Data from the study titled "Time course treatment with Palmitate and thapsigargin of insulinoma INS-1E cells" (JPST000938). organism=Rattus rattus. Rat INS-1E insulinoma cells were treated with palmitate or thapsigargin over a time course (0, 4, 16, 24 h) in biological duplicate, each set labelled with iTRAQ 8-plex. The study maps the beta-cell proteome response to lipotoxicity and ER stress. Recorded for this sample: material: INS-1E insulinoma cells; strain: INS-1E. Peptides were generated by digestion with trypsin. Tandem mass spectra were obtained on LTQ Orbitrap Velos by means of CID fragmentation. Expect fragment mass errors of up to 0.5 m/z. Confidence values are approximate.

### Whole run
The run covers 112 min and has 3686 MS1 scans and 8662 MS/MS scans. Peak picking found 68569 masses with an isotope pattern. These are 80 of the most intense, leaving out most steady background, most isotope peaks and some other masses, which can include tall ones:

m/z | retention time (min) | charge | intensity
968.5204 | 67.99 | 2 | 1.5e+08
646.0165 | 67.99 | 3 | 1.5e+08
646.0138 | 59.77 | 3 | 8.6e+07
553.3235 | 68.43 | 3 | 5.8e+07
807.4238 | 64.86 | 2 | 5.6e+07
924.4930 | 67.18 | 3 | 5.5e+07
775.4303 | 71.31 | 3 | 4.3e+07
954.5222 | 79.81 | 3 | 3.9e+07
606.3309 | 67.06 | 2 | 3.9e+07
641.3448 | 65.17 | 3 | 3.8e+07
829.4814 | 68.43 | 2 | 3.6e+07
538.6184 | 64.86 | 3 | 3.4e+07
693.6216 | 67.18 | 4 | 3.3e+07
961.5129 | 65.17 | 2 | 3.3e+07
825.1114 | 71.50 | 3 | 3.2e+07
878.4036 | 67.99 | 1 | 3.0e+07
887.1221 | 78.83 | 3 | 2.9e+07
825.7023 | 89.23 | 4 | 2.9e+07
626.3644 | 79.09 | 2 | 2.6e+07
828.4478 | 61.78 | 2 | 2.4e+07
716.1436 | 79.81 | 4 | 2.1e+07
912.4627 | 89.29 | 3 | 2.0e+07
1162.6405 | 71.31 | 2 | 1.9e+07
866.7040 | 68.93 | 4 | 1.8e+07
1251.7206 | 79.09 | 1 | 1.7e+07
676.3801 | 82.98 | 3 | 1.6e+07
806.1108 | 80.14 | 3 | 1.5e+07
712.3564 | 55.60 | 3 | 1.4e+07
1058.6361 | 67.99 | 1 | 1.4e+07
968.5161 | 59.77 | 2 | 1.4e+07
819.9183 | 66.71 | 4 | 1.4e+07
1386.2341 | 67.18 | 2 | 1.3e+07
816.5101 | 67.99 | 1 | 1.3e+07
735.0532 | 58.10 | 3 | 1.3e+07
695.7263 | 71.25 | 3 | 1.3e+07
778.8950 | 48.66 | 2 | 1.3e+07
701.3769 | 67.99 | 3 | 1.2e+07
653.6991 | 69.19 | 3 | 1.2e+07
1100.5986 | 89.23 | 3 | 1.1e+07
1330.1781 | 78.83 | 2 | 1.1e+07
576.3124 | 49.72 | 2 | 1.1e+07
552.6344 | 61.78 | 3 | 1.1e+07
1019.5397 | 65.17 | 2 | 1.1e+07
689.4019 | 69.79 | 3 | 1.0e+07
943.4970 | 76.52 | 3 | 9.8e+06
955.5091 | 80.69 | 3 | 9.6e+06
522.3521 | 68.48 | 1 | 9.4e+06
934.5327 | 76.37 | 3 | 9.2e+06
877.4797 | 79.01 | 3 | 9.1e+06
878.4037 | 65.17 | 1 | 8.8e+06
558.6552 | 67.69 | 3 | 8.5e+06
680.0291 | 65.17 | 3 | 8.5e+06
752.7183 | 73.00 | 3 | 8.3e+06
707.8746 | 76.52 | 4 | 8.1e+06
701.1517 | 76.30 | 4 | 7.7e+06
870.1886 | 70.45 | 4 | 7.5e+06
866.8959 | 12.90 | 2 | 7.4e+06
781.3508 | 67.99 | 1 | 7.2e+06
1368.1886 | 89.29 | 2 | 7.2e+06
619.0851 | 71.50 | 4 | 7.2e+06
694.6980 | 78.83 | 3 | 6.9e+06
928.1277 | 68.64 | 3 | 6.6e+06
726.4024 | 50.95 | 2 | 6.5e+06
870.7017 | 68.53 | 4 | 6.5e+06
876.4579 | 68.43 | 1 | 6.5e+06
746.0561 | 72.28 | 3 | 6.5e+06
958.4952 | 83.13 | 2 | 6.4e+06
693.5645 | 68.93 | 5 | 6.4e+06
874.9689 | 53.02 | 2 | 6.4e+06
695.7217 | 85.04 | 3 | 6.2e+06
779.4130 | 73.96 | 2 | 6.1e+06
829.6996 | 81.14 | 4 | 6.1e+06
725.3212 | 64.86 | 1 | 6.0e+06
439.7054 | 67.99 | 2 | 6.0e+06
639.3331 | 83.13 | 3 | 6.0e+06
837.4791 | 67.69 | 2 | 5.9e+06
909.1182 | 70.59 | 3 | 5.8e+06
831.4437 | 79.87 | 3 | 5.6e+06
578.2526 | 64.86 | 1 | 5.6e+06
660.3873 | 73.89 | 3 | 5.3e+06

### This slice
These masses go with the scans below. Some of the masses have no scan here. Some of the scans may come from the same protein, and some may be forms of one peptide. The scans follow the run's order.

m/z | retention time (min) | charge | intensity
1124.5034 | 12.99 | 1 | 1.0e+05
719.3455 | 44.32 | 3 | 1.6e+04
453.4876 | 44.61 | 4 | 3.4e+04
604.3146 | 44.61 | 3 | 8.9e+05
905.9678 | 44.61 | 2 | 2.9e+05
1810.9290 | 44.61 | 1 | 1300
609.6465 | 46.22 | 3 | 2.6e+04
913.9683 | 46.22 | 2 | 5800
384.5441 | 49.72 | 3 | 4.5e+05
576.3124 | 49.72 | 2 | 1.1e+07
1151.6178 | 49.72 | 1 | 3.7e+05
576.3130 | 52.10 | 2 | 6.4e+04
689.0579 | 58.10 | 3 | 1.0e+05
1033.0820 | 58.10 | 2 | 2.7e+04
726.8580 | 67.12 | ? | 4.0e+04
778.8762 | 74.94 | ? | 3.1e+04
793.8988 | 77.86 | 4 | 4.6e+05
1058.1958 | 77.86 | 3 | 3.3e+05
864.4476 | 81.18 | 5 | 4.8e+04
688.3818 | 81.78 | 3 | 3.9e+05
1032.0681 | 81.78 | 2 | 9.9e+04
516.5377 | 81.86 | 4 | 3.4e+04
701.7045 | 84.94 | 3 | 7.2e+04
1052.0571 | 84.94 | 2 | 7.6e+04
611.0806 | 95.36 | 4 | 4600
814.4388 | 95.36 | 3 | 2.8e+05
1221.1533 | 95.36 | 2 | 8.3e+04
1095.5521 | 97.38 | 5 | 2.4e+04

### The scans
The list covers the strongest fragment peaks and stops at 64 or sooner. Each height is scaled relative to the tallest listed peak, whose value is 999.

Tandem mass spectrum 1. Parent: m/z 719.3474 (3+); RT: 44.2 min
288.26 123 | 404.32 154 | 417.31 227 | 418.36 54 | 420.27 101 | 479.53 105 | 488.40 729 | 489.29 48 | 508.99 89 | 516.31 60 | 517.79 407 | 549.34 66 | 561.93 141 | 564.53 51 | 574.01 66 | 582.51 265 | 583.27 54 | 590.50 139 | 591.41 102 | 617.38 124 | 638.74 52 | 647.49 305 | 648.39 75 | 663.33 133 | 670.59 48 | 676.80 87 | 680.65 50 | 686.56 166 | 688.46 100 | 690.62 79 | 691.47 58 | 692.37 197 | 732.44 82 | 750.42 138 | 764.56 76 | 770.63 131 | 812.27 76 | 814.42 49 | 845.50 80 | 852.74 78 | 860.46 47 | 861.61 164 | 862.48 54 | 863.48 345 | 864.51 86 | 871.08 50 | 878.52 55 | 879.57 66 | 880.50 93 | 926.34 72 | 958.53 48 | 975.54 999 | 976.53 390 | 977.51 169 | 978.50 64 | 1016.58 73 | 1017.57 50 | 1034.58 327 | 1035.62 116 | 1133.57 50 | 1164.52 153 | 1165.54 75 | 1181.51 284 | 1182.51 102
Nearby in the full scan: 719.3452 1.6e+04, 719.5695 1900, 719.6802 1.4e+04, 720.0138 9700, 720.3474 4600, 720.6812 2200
Suggested sequence: [iTRAQ8plex]-DENSINGM[Oxidation]PNM[Oxidation]TVELR
Confidence: 99%
Protein: Glycogen debranching enzyme (Agl, A6HVA9, Rattus norvegicus)
Peaks accounted for: 288.26: y(2), 417.31: y(3), 516.31: y(4), 617.38: y(5), 764.56: y(6), 878.52: y(7), 975.54: y(8), 488.40: y(8)++, 561.93: y(9)++, 590.50: y(10)++, 647.49: y(11)++, 420.27: b(1), 549.34: b(2), 663.33: b(3), 750.42: b(4), 863.48: b(5), 1034.58: b(7), 517.79: b(7)++, 1181.51: b(8), 770.63: b(11)++, 958.53: y(8)-NH3, 732.44: b(4)-H2O, 845.50: b(5)-H2O, 1016.58: b(7)-H2O, 1164.52: b(8)-NH3, 582.51: b(8)-H2O++, 861.61: b(13)-H2O++, 418.36: y(3) 13C, 864.51: b(5) 13C, 976.53: y(8) 13C, 1035.62: b(7) 13C, 1165.54: b(8)-NH3 13C, 1182.51: b(8) 13C

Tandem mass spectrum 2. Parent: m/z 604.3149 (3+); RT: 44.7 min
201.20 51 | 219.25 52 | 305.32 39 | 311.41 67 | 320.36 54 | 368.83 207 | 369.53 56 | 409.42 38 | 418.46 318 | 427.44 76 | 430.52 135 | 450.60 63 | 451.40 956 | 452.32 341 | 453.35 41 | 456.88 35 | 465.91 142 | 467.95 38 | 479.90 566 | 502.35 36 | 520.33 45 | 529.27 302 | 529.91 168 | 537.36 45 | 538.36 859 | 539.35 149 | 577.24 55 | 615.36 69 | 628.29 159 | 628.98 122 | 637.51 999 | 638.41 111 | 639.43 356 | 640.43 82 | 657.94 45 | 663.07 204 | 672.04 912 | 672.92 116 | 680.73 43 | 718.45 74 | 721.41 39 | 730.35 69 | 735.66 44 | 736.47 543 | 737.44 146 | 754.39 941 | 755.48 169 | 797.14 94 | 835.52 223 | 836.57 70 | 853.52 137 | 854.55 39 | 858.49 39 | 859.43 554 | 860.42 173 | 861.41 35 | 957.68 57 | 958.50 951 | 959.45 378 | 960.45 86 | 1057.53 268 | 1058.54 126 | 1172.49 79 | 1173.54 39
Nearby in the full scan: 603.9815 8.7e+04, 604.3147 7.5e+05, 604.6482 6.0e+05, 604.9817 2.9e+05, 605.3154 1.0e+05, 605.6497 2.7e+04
Suggested sequence: [iTRAQ8plex]-M[Oxidation]YDEVVDTSK[iTRAQ8plex]
Confidence: 99%
Protein: Acetoacetyl-CoA synthetase (Aacs, Q9JMI1, Rattus norvegicus)
Peaks accounted for: 451.40: y(1), 538.36: y(2), 639.43: y(3), 320.36: y(3)++, 754.39: y(4), 853.52: y(5), 427.44: y(5)++, 615.36: b(2), 730.35: b(3), 859.43: b(4), 430.52: b(4)++, 958.50: b(5), 479.90: b(5)++, 1057.53: b(6), 529.27: b(6)++, 1172.49: b(7), 637.51: b(8)++, 736.47: y(4)-H2O, 835.52: y(5)-H2O, 418.46: y(5)-H2O++, 467.95: y(6)-H2O++, 628.29: b(8)-H2O++, 672.04: b(9)-H2O++, 539.35: y(2) 13C, 640.43: y(3) 13C, 755.48: y(4) 13C, 836.57: y(5)-H2O 13C, 854.55: y(5) 13C, 860.42: b(4) 13C, 959.45: b(5) 13C, 1058.54: b(6) 13C, 1173.54: b(7) 13C

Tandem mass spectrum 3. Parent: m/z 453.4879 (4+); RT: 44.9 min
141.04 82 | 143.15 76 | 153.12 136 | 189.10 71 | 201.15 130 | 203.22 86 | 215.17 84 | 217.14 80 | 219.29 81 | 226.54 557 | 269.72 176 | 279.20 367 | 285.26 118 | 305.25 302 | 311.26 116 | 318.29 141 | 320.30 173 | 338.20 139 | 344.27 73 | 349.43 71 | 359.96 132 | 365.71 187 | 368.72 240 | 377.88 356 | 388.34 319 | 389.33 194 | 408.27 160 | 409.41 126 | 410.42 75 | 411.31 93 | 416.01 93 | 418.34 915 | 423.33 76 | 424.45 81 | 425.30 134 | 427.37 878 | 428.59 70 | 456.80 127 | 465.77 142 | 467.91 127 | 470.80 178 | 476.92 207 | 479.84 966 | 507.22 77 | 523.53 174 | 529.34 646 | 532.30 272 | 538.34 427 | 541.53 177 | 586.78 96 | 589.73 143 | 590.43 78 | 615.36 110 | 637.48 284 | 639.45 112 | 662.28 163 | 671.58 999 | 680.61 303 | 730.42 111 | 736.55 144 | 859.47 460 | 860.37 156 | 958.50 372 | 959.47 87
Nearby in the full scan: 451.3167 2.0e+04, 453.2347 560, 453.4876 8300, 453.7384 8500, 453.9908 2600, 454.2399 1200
The same neutral mass as scan 2, in a different charge state and at about the same time. Shared peaks include that scan's b(5), b(5)++, b(6)++, b(8)++, y(2), y(3), y(3)++ and y(5)++.
Suggested sequence: [iTRAQ8plex]-M[Oxidation]YDEVVDTSK[iTRAQ8plex]
Confidence: 99%
Protein: Acetoacetyl-CoA synthetase (Aacs, Q9JMI1, Rattus norvegicus)
Peaks accounted for: 538.34: y(2), 269.72: y(2)++, 639.45: y(3), 320.30: y(3)++, 377.88: y(4)++, 427.37: y(5)++, 476.92: y(6)++, 541.53: y(7)++, 680.61: y(9)++, 615.36: b(2), 730.42: b(3), 859.47: b(4), 958.50: b(5), 479.84: b(5)++, 529.34: b(6)++, 586.78: b(7)++, 637.48: b(8)++, 470.80: b(5)-H2O++, 226.54: y(1)++ or b(1)++, 860.37: b(4) 13C, 959.47: b(5) 13C

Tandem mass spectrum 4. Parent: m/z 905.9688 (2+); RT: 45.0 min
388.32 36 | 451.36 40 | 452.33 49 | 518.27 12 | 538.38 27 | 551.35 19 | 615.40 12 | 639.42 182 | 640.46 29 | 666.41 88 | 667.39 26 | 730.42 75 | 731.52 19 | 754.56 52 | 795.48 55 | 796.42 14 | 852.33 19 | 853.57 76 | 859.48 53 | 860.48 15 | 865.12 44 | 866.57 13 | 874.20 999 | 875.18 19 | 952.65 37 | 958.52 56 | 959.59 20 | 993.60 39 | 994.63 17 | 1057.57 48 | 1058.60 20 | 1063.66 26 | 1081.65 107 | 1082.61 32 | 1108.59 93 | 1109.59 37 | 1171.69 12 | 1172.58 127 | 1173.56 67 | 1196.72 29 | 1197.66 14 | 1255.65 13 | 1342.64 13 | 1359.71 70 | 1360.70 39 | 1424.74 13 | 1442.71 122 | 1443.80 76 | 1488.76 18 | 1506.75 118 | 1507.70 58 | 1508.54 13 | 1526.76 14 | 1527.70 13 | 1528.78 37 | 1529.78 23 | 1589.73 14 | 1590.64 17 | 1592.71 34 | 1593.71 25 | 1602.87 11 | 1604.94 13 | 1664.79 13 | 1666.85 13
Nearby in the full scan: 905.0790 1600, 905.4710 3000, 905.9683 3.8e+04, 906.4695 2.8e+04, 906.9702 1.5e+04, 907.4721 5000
The same neutral mass as scan 2, at another charge and at about the same time. Shared peaks include that scan's b(5), b(6), b(7), y(1), y(2), y(3), y(4) and y(5).
Suggested sequence: [iTRAQ8plex]-M[Oxidation]YDEVVDTSK[iTRAQ8plex]
Confidence: 99%
Protein: Acetoacetyl-CoA synthetase (Aacs, Q9JMI1, Rattus norvegicus)
Peaks accounted for: 451.36: y(1), 538.38: y(2), 639.42: y(3), 754.56: y(4), 853.57: y(5), 952.65: y(6), 1081.65: y(7), 1196.72: y(8), 1359.71: y(9), 452.33: b(1), 615.40: b(2), 730.42: b(3), 859.48: b(4), 958.52: b(5), 1057.57: b(6), 1172.58: b(7), 1360.70: b(9), 1063.66: y(7)-H2O, 1255.65: b(8)-H2O, 640.46: y(3) 13C, 731.52: b(3) 13C, 860.48: b(4) 13C, 959.59: b(5) 13C, 1058.60: b(6) 13C, 1082.61: y(7) 13C, 1173.56: b(7) 13C, 1197.66: y(8) 13C

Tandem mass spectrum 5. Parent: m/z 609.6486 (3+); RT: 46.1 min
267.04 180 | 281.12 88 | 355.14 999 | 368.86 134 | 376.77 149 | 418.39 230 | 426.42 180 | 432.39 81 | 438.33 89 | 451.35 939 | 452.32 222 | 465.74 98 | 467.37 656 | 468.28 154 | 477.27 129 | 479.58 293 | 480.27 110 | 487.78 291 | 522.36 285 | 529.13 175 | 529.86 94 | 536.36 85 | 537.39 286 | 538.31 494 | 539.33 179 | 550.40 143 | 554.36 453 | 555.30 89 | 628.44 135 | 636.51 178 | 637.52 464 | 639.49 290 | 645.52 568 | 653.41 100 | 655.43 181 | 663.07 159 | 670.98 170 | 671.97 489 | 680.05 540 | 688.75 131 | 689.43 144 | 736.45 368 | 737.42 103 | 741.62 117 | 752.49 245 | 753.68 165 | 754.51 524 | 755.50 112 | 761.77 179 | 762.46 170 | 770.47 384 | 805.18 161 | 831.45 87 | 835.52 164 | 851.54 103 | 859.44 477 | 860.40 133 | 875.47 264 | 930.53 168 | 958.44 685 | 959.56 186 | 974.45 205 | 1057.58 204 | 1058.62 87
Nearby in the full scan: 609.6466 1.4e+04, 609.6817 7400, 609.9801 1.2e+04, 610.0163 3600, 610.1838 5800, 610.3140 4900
Relative to scan 4, the neutral mass is about 16.00 Da heavier. Recurring here: that scan's y(1), y(2), y(3) and y(4). Moved by the same mass: scan 4's b(4) to 875.47, b(5) to 974.45.
Suggested sequence: [iTRAQ8plex]-M[Dioxidation]YDEVVDTSK[iTRAQ8plex]
Confidence: 90%
Protein: Acetoacetyl-CoA synthetase (Aacs, Q9JMI1, Rattus norvegicus)
Peaks accounted for: 451.35: y(1), 538.31: y(2), 639.49: y(3), 754.51: y(4), 875.47: b(4), 974.45: b(5), 487.78: b(5)++, 537.39: b(6)++, 645.52: b(8)++, 736.45: y(4)-H2O, 636.51: b(8)-H2O++, 680.05: b(9)-H2O++, 452.32: y(1) 13C, 539.33: y(2) 13C, 755.50: y(4) 13C

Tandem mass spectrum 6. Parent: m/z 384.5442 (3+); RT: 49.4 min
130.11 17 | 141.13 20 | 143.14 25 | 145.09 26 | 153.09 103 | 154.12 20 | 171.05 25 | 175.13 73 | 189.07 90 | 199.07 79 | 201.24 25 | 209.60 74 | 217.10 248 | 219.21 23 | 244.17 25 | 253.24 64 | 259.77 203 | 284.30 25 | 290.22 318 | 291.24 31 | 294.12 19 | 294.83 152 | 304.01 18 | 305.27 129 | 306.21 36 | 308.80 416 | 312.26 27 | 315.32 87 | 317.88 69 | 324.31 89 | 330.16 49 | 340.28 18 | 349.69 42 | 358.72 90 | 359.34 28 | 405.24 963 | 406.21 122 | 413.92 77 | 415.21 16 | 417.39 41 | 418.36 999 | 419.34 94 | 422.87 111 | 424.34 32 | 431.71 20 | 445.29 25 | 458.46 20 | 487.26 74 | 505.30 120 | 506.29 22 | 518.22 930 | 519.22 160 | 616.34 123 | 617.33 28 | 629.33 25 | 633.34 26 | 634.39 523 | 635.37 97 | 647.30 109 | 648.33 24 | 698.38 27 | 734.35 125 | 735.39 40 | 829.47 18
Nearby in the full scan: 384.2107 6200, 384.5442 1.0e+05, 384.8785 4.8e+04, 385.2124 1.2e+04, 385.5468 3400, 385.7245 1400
Suggested sequence: [iTRAQ8plex]-LSELDDR
Confidence: 99%
Protein: Vesicle-associated membrane protein 3 (Vamp3, P63025, Rattus norvegicus) (or a close relative)
Peaks accounted for: 175.13: y(1), 290.22: y(2), 405.24: y(3), 518.22: y(4), 259.77: y(4)++, 647.30: y(5), 324.31: y(5)++, 734.35: y(6), 418.36: b(1), 505.30: b(2), 634.39: b(3), 629.33: y(5)-H2O, 315.32: y(5)-H2O++, 358.72: y(6)-H2O++, 487.26: b(2)-H2O, 616.34: b(3)-H2O, 422.87: b(5)-H2O++, 406.21: y(3) 13C, 419.34: b(1) 13C, 506.29: b(2) 13C, 519.22: y(4) 13C, 617.33: b(3)-H2O 13C, 635.37: b(3) 13C, 648.33: y(5) 13C, 735.39: y(6) 13C

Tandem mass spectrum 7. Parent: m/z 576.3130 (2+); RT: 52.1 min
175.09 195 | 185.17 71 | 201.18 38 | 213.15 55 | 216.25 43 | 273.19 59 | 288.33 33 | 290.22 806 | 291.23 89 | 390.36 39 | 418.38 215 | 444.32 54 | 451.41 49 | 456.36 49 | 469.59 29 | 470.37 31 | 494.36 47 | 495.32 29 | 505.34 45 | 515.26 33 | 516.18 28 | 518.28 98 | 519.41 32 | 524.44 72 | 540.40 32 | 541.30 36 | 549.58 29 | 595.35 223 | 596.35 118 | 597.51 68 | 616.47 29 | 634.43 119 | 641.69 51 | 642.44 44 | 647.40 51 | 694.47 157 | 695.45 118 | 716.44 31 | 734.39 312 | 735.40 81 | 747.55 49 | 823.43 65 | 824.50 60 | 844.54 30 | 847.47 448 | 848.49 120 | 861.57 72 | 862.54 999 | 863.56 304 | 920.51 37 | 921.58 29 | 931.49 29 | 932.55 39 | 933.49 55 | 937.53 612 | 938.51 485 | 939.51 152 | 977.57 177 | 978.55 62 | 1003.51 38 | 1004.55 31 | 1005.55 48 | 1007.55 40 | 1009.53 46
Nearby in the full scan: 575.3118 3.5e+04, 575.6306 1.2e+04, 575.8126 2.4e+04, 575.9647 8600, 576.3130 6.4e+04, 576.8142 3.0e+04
Same neutral mass as scan 6, in a different charge state, but 3 min later. The peaks in common include scan 6's b(1), b(2), b(3), y(1), y(2), y(4), y(5) and y(6).
Suggested sequence: [iTRAQ8plex]-LSELDDR
Confidence: 99%
Protein: Vesicle-associated membrane protein 3 (Vamp3, P63025, Rattus norvegicus) (or a close relative)
Peaks accounted for: 175.09: y(1), 290.22: y(2), 518.28: y(4), 647.40: y(5), 734.39: y(6), 418.38: b(1), 505.34: b(2), 634.43: b(3), 747.55: b(4), 862.54: b(5), 977.57: b(6), 273.19: y(2)-NH3, 716.44: y(6)-H2O, 616.47: b(3)-H2O, 844.54: b(5)-H2O, 390.36: a(1), 519.41: y(4) 13C, 735.40: y(6) 13C, 863.56: b(5) 13C, 978.55: b(6) 13C

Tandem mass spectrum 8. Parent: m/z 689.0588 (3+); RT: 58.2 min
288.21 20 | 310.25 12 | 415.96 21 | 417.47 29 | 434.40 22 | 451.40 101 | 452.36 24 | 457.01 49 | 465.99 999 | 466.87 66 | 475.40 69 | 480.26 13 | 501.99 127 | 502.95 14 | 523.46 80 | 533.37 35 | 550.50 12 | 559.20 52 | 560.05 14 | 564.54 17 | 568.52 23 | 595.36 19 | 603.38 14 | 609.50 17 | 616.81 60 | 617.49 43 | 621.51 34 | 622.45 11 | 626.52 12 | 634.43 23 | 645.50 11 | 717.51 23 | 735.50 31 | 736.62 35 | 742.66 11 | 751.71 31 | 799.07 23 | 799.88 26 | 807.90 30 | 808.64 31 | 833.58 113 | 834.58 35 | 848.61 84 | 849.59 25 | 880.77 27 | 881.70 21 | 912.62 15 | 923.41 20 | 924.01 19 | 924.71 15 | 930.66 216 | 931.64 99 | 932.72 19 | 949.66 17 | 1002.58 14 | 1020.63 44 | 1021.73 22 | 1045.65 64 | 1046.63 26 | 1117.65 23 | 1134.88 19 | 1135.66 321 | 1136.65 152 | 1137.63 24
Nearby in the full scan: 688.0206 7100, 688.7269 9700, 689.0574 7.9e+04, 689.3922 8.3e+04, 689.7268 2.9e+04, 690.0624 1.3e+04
Suggested sequence: [iTRAQ8plex]-EVTTLTADPPDGIK[iTRAQ8plex]
Confidence: 99%
Protein: Ubiquitin-conjugating enzyme E2 S (Ube2s, B5DFI8, Rattus norvegicus)
Peaks accounted for: 451.40: y(1), 621.51: y(3), 736.62: y(4), 833.58: y(5), 417.47: y(5)++, 930.66: y(6), 465.99: y(6)++, 1045.65: y(7), 523.46: y(7)++, 533.37: b(2), 634.43: b(3), 735.50: b(4), 848.61: b(5), 1020.63: b(7), 1135.66: b(8), 568.52: b(8)++, 616.81: b(9)++, 751.71: b(12)++, 717.51: b(4)-H2O, 501.99: b(7)-H2O++, 1117.65: b(8)-H2O, 799.07: b(13)-H2O++, 452.36: y(1) 13C, 622.45: y(3) 13C, 834.58: y(5) 13C, 849.59: b(5) 13C, 1021.73: b(7) 13C, 1046.63: y(7) 13C, 1136.65: b(8) 13C

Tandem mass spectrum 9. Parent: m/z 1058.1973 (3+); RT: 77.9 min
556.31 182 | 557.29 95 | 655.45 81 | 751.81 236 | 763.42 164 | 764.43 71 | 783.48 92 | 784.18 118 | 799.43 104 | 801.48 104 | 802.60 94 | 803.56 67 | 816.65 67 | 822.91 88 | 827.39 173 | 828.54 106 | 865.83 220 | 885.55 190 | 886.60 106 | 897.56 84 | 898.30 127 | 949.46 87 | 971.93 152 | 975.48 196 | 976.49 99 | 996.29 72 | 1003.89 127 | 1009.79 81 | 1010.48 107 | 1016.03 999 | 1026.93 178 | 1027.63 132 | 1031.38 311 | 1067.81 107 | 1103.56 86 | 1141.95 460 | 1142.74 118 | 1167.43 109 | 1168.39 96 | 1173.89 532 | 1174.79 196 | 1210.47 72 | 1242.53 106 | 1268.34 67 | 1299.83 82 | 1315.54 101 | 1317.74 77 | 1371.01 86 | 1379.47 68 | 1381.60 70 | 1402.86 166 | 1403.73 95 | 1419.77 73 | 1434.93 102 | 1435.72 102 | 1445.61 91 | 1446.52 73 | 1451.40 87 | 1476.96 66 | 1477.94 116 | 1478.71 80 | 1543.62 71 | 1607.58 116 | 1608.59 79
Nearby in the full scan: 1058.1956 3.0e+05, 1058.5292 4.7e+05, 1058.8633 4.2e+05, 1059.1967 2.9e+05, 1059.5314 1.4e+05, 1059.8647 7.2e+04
Suggested sequence: [Acetyl]-M[Oxidation]NGTLDHPDQPDLDAIK[iTRAQ8plex]M[Oxidation]FVGQVPR
Confidence: 99%
Protein: CUGBP Elav-like family member 1 (Celf1, Q4QQT3, Rattus norvegicus)
Peaks accounted for: 556.31: y(5), 655.45: y(6), 949.46: y(8), 1381.60: y(9), 783.48: y(11)++, 897.56: y(13)++, 1003.89: y(15)++, 1067.81: y(16)++, 1173.89: y(18)++, 1242.53: y(19)++, 1299.83: y(20)++, 827.39: b(7), 1167.43: b(10), 1379.47: b(12), 1607.58: b(14), 1451.40: b(23)++, 1476.96: y(10)-H2O, 1103.56: b(17)-H2O++, 828.54: b(7) 13C, 1168.39: b(10) 13C, 1608.59: b(14) 13C

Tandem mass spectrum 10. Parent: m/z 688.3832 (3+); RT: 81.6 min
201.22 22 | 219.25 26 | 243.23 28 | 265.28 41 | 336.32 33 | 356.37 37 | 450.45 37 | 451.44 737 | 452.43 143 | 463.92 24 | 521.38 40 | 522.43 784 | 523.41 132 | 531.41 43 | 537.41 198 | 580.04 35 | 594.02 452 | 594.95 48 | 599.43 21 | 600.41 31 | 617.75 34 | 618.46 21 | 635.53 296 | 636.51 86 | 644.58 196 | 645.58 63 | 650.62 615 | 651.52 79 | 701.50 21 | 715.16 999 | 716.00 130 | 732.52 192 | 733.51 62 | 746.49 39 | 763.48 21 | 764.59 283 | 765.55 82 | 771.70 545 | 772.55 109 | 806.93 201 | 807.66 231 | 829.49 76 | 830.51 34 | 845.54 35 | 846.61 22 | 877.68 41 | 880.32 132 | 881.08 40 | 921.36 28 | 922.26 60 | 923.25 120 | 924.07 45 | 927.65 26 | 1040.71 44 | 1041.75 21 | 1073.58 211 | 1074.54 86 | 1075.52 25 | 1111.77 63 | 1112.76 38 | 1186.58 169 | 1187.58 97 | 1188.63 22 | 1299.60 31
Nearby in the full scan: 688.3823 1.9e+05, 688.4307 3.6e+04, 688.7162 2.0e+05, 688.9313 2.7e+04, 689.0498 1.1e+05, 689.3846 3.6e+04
Suggested sequence: [iTRAQ8plex]-FFDDPM[Oxidation]LLELAK[iTRAQ8plex]
Confidence: 99%
Protein: 116 kDa U5 small nuclear ribonucleoprotein component (Eftud2, F1LM66, Rattus norvegicus)
Peaks accounted for: 451.44: y(1), 522.43: y(2), 635.53: y(3), 764.59: y(4), 877.68: y(5), 599.43: b(2), 829.49: b(4), 1073.58: b(6), 537.41: b(6)++, 1186.58: b(7), 594.02: b(7)++, 1299.60: b(8), 650.62: b(8)++, 715.16: b(9)++, 771.70: b(10)++, 746.49: y(4)-H2O, 806.93: b(11)++ or y(11)++, 523.41: y(2) 13C, 636.51: y(3) 13C, 765.55: y(4) 13C, 830.51: b(4) 13C, 1074.54: b(6) 13C, 1187.58: b(7) 13C

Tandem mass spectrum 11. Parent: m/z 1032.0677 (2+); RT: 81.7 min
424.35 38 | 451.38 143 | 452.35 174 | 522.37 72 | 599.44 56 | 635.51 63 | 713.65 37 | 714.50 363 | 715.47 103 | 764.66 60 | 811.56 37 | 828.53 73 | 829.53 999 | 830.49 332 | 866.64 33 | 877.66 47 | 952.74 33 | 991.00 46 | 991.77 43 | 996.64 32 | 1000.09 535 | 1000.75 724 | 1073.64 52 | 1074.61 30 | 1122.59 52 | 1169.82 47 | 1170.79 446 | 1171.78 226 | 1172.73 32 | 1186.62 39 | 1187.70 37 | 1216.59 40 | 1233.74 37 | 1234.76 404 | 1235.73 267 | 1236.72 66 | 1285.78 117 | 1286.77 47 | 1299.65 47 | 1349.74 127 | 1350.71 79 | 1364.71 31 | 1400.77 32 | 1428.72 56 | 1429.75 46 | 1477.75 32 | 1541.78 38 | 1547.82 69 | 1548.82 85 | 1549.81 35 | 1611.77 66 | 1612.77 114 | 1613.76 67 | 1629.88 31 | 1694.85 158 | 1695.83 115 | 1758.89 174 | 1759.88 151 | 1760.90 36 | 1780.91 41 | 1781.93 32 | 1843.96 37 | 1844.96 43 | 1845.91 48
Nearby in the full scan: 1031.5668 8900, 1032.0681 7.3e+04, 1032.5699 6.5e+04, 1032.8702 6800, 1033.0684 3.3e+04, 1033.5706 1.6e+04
The same neutral mass as scan 10, in a different charge state and at about the same time. The peaks in common include scan 10's b(6), b(7), b(8), y(1), y(2), y(3), y(4) and y(5).
Suggested sequence: [iTRAQ8plex]-FFDDPM[Oxidation]LLELAK[iTRAQ8plex]
Confidence: 99%
Protein: 116 kDa U5 small nuclear ribonucleoprotein component (Eftud2, F1LM66, Rattus norvegicus)
Peaks accounted for: 451.38: y(1), 522.37: y(2), 635.51: y(3), 764.66: y(4), 877.66: y(5), 1234.76: y(8), 1349.74: y(9), 1611.77: y(11), 452.35: b(1), 599.44: b(2), 714.50: b(3), 829.53: b(4), 1073.64: b(6), 1186.62: b(7), 1299.65: b(8), 1428.72: b(9), 1541.78: b(10), 1612.77: b(11), 811.56: b(4)-H2O, 424.35: a(1), 1400.77: a(9), 715.47: b(3) 13C, 830.49: b(4) 13C, 1074.61: b(6) 13C, 1235.73: y(8) 13C, 1350.71: y(9) 13C, 1429.75: b(9) 13C, 1613.76: b(11) 13C

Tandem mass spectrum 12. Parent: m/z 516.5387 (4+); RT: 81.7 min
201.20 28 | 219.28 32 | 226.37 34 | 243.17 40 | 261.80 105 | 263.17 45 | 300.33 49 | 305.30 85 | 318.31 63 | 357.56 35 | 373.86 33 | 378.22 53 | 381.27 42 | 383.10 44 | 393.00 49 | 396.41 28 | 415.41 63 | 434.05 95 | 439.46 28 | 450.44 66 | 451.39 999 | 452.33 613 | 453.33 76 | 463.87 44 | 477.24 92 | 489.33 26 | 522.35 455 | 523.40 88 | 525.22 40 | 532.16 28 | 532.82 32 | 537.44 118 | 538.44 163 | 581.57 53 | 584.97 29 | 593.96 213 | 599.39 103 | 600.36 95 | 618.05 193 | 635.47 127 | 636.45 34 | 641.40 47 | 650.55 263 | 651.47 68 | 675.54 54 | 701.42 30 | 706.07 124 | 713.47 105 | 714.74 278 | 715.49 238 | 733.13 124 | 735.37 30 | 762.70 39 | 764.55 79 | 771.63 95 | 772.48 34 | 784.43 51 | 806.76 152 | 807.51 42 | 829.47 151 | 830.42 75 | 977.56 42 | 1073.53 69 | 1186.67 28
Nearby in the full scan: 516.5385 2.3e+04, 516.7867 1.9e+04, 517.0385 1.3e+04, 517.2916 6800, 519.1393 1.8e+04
Same neutral mass as scan 10, in a different charge state and at about the same time. Shared peaks include that scan's b(7)++, b(8)++, b(9)++, b(10)++, y(1), y(2), y(3) and y(4).
Suggested sequence: [iTRAQ8plex]-FFDDPM[Oxidation]LLELAK[iTRAQ8plex]
Confidence: 99%
Protein: 116 kDa U5 small nuclear ribonucleoprotein component (Eftud2, F1LM66, Rattus norvegicus)
Peaks accounted for: 451.39: y(1), 522.35: y(2), 261.80: y(2)++, 635.47: y(3), 318.31: y(3)++, 764.55: y(4), 439.46: y(5)++, 618.05: y(8)++, 675.54: y(9)++, 733.13: y(10)++, 806.76: y(11)++, 599.39: b(2), 829.47: b(4), 1073.53: b(6), 537.44: b(6)++, 1186.67: b(7), 593.96: b(7)++, 650.55: b(8)++, 714.74: b(9)++, 771.63: b(10)++, 584.97: b(7)-H2O++, 641.40: b(8)-H2O++, 706.07: b(9)-H2O++, 523.40: y(2) 13C, 636.45: y(3) 13C, 830.42: b(4) 13C

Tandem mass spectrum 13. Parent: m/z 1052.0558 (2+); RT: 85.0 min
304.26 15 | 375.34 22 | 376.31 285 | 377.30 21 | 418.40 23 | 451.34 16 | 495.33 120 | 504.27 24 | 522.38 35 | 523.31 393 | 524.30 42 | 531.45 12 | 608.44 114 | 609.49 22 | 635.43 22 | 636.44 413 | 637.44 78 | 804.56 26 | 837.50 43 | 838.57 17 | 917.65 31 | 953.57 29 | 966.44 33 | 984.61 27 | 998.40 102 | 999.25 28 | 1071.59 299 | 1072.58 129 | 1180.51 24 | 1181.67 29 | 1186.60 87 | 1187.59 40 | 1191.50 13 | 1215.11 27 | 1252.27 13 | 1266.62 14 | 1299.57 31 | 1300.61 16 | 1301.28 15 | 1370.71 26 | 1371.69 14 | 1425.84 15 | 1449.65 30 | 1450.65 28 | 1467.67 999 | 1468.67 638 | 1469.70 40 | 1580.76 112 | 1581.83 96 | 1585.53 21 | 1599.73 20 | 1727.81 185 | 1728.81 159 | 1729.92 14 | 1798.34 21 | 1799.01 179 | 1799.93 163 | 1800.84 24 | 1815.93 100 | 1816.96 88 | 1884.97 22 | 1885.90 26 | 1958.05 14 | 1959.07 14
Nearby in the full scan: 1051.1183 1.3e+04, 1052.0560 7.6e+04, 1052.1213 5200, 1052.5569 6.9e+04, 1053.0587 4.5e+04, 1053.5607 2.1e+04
Suggested sequence: [iTRAQ8plex]-AFIPAIDSFGFETDLR
Confidence: 99%
Protein: 116 kDa U5 small nuclear ribonucleoprotein component (Eftud2, F1LM66, Rattus norvegicus)
Peaks accounted for: 504.27: y(4), 837.50: y(7), 984.61: y(8), 1071.59: y(9), 1186.60: y(10), 1299.57: y(11), 1370.71: y(12), 1467.67: y(13), 1580.76: y(14), 1727.81: y(15), 376.31: b(1), 523.31: b(2), 636.44: b(3), 804.56: b(5), 917.65: b(6), 1815.93: b(14), 966.44: y(8)-H2O, 1449.65: y(13)-H2O, 495.33: a(2), 608.44: a(3), 377.30: b(1) 13C, 524.30: b(2) 13C, 637.44: b(3) 13C, 838.57: y(7) 13C, 1072.58: y(9) 13C, 1187.59: y(10) 13C, 1300.61: y(11) 13C, 1371.69: y(12) 13C, 1468.67: y(13) 13C, 1728.81: y(15) 13C, 1816.96: b(14) 13C

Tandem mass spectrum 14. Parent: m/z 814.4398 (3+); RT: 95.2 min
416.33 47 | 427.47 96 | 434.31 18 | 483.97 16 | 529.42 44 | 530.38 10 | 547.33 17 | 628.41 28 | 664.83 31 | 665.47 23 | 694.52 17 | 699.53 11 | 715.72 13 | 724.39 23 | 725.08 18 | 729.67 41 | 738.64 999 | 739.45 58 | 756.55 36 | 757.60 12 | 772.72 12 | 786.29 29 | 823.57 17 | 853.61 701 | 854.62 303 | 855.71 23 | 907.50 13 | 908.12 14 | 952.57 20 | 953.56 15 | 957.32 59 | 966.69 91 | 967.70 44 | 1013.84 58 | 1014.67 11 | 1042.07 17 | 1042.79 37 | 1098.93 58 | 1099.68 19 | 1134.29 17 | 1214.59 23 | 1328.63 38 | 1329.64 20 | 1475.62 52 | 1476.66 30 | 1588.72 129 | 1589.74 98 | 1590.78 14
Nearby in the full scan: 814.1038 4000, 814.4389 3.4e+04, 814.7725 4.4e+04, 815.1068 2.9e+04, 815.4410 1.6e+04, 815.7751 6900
Suggested sequence: [iTRAQ8plex]-ELFEEFDNFLPGAVIGIAR
Confidence: 99%
Protein: Xyloside xylosyltransferase 1 (Xxylt1, D4ADL7, Rattus norvegicus)
Peaks accounted for: 416.33: y(4), 529.42: y(5), 628.41: y(6), 699.53: y(7), 756.55: y(8), 853.61: y(9), 427.47: y(9)++, 966.69: y(10), 434.31: b(1), 547.33: b(2), 952.57: b(5), 1214.59: b(7), 1328.63: b(8), 664.83: b(8)++, 1475.62: b(9), 738.64: b(9)++, 1588.72: b(10), 1013.84: b(15)++, 530.38: y(5) 13C, 757.60: y(8) 13C, 854.62: y(9) 13C, 953.56: b(5) 13C, 967.70: y(10) 13C, 1329.64: b(8) 13C, 1476.66: b(9) 13C, 1589.74: b(10) 13C

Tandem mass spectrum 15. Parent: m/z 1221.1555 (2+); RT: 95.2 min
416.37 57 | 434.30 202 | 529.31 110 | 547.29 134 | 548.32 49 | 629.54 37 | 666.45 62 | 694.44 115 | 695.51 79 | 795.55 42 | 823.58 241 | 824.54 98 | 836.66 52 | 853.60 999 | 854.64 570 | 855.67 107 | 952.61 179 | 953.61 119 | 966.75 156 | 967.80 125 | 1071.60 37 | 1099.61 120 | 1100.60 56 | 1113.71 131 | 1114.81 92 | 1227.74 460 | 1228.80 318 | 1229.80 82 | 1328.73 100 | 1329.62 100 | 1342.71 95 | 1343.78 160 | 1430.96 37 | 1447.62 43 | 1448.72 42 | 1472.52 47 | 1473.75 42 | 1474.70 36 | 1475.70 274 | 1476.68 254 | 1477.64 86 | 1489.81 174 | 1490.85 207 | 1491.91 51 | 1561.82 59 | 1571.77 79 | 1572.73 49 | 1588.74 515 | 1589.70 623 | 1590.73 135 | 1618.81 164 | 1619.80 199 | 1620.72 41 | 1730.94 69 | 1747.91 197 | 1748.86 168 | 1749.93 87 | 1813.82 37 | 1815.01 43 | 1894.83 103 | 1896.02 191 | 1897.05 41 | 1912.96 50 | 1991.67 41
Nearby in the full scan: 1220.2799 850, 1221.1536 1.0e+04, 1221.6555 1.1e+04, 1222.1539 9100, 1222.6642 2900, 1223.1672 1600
The same neutral mass as scan 14, in a different charge state and at about the same time. The peaks in common include that scan's b(2), b(5), b(8), b(9), b(10), y(4), y(9) and y(10).
Suggested sequence: [iTRAQ8plex]-ELFEEFDNFLPGAVIGIAR
Confidence: 99%
Protein: Xyloside xylosyltransferase 1 (Xxylt1, D4ADL7, Rattus norvegicus)
Peaks accounted for: 416.37: y(4), 853.60: y(9), 966.75: y(10), 1113.71: y(11), 1227.74: y(12), 1342.71: y(13), 1489.81: y(14), 1618.81: y(15), 1747.91: y(16), 434.30: b(1), 547.29: b(2), 694.44: b(3), 823.58: b(4), 952.61: b(5), 1099.61: b(6), 1328.73: b(8), 1475.70: b(9), 1588.74: b(10), 1813.82: b(13), 1912.96: b(14), 836.66: y(9)-NH3, 1730.94: y(16)-NH3, 1571.77: b(10)-NH3, 1896.02: b(14)-NH3, 666.45: a(3), 795.55: a(4), 1071.60: a(6), 529.31: b(2)-H2O or y(5), 1894.83: y(17) or b(14)-H2O, 548.32: b(2) 13C, 824.54: b(4) 13C, 854.64: y(9) 13C, 953.61: b(5) 13C, 1100.60: b(6) 13C, 1114.81: y(11) 13C, 1228.80: y(12) 13C, 1329.62: b(8) 13C, 1476.68: b(9) 13C, 1572.73: b(10)-NH3 13C, 1589.70: b(10) 13C, 1619.80: y(15) 13C, 1748.86: y(16) 13C, 1815.01: b(13) 13C, 1897.05: b(14)-NH3 13C

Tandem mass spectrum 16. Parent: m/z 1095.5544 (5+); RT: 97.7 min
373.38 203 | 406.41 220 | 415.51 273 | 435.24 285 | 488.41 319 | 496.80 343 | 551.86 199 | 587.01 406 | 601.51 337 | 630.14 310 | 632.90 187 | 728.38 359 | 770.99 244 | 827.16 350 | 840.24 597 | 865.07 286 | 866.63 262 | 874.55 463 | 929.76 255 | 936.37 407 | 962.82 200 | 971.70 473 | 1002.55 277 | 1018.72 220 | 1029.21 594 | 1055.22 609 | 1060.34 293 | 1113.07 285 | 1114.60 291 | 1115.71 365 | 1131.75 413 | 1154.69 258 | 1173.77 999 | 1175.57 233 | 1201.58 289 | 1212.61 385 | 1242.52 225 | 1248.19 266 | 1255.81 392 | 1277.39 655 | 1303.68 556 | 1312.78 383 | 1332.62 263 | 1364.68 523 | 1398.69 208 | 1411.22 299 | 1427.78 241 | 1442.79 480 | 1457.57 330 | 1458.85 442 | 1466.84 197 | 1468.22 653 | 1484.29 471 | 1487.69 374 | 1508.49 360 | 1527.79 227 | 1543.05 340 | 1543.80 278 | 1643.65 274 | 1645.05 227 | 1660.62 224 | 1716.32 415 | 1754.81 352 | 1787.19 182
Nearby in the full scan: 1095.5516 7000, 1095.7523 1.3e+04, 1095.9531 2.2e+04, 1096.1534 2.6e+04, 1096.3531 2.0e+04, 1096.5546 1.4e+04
Suggested sequence: not identified

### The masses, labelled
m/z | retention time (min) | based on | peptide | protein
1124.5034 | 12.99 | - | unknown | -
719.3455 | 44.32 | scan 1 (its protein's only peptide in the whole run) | [iTRAQ8plex]-DENSINGM[Oxidation]PNM[Oxidation]TVELR | Agl (rests on one peptide)
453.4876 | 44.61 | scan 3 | [iTRAQ8plex]-M[Oxidation]YDEVVDTSK[iTRAQ8plex] | Aacs
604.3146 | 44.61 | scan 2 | [iTRAQ8plex]-M[Oxidation]YDEVVDTSK[iTRAQ8plex] | Aacs
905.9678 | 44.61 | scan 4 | [iTRAQ8plex]-M[Oxidation]YDEVVDTSK[iTRAQ8plex] | Aacs
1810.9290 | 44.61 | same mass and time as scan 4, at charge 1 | [iTRAQ8plex]-M[Oxidation]YDEVVDTSK[iTRAQ8plex] | Aacs
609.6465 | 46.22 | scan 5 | [iTRAQ8plex]-M[Dioxidation]YDEVVDTSK[iTRAQ8plex] | Aacs
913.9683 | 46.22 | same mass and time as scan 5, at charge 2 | [iTRAQ8plex]-M[Dioxidation]YDEVVDTSK[iTRAQ8plex] | Aacs
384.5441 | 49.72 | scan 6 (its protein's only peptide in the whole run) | [iTRAQ8plex]-LSELDDR | Vamp3 (or a close relative) (rests on one peptide)
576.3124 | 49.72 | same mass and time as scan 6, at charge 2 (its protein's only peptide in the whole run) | [iTRAQ8plex]-LSELDDR | Vamp3 (or a close relative) (rests on one peptide)
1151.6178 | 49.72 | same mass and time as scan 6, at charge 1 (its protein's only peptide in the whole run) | [iTRAQ8plex]-LSELDDR | Vamp3 (or a close relative) (rests on one peptide)
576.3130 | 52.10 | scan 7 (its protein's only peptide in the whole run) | [iTRAQ8plex]-LSELDDR | Vamp3 (or a close relative) (rests on one peptide)
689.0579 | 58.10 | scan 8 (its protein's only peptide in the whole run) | [iTRAQ8plex]-EVTTLTADPPDGIK[iTRAQ8plex] | Ube2s (rests on one peptide)
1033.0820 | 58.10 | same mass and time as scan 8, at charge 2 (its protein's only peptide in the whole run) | [iTRAQ8plex]-EVTTLTADPPDGIK[iTRAQ8plex] | Ube2s (rests on one peptide)
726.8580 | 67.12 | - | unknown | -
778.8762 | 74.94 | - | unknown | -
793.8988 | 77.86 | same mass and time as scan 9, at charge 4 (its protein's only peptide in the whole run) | [Acetyl]-M[Oxidation]NGTLDHPDQPDLDAIK[iTRAQ8plex]M[Oxidation]FVGQVPR | Celf1 (rests on one peptide)
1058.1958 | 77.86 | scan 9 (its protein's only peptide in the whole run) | [Acetyl]-M[Oxidation]NGTLDHPDQPDLDAIK[iTRAQ8plex]M[Oxidation]FVGQVPR | Celf1 (rests on one peptide)
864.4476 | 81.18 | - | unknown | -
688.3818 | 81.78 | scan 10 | [iTRAQ8plex]-FFDDPM[Oxidation]LLELAK[iTRAQ8plex] | Eftud2
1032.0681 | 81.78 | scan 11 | [iTRAQ8plex]-FFDDPM[Oxidation]LLELAK[iTRAQ8plex] | Eftud2
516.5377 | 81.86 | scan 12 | [iTRAQ8plex]-FFDDPM[Oxidation]LLELAK[iTRAQ8plex] | Eftud2
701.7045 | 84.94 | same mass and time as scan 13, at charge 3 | [iTRAQ8plex]-AFIPAIDSFGFETDLR | Eftud2
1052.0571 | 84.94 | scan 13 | [iTRAQ8plex]-AFIPAIDSFGFETDLR | Eftud2
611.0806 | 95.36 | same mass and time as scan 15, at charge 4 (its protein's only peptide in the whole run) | [iTRAQ8plex]-ELFEEFDNFLPGAVIGIAR | Xxylt1 (rests on one peptide)
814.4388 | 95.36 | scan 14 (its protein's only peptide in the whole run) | [iTRAQ8plex]-ELFEEFDNFLPGAVIGIAR | Xxylt1 (rests on one peptide)
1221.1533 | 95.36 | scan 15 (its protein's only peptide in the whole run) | [iTRAQ8plex]-ELFEEFDNFLPGAVIGIAR | Xxylt1 (rests on one peptide)
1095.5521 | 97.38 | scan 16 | unknown | -

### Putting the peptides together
- Scans 10, 11, 12 and 13: 2 peptides of 116 kDa U5 small nuclear ribonucleoprotein component (Eftud2, F1LM66, Rattus norvegicus). These scans cover residues 870-885 and 949-960 of its 969 residues.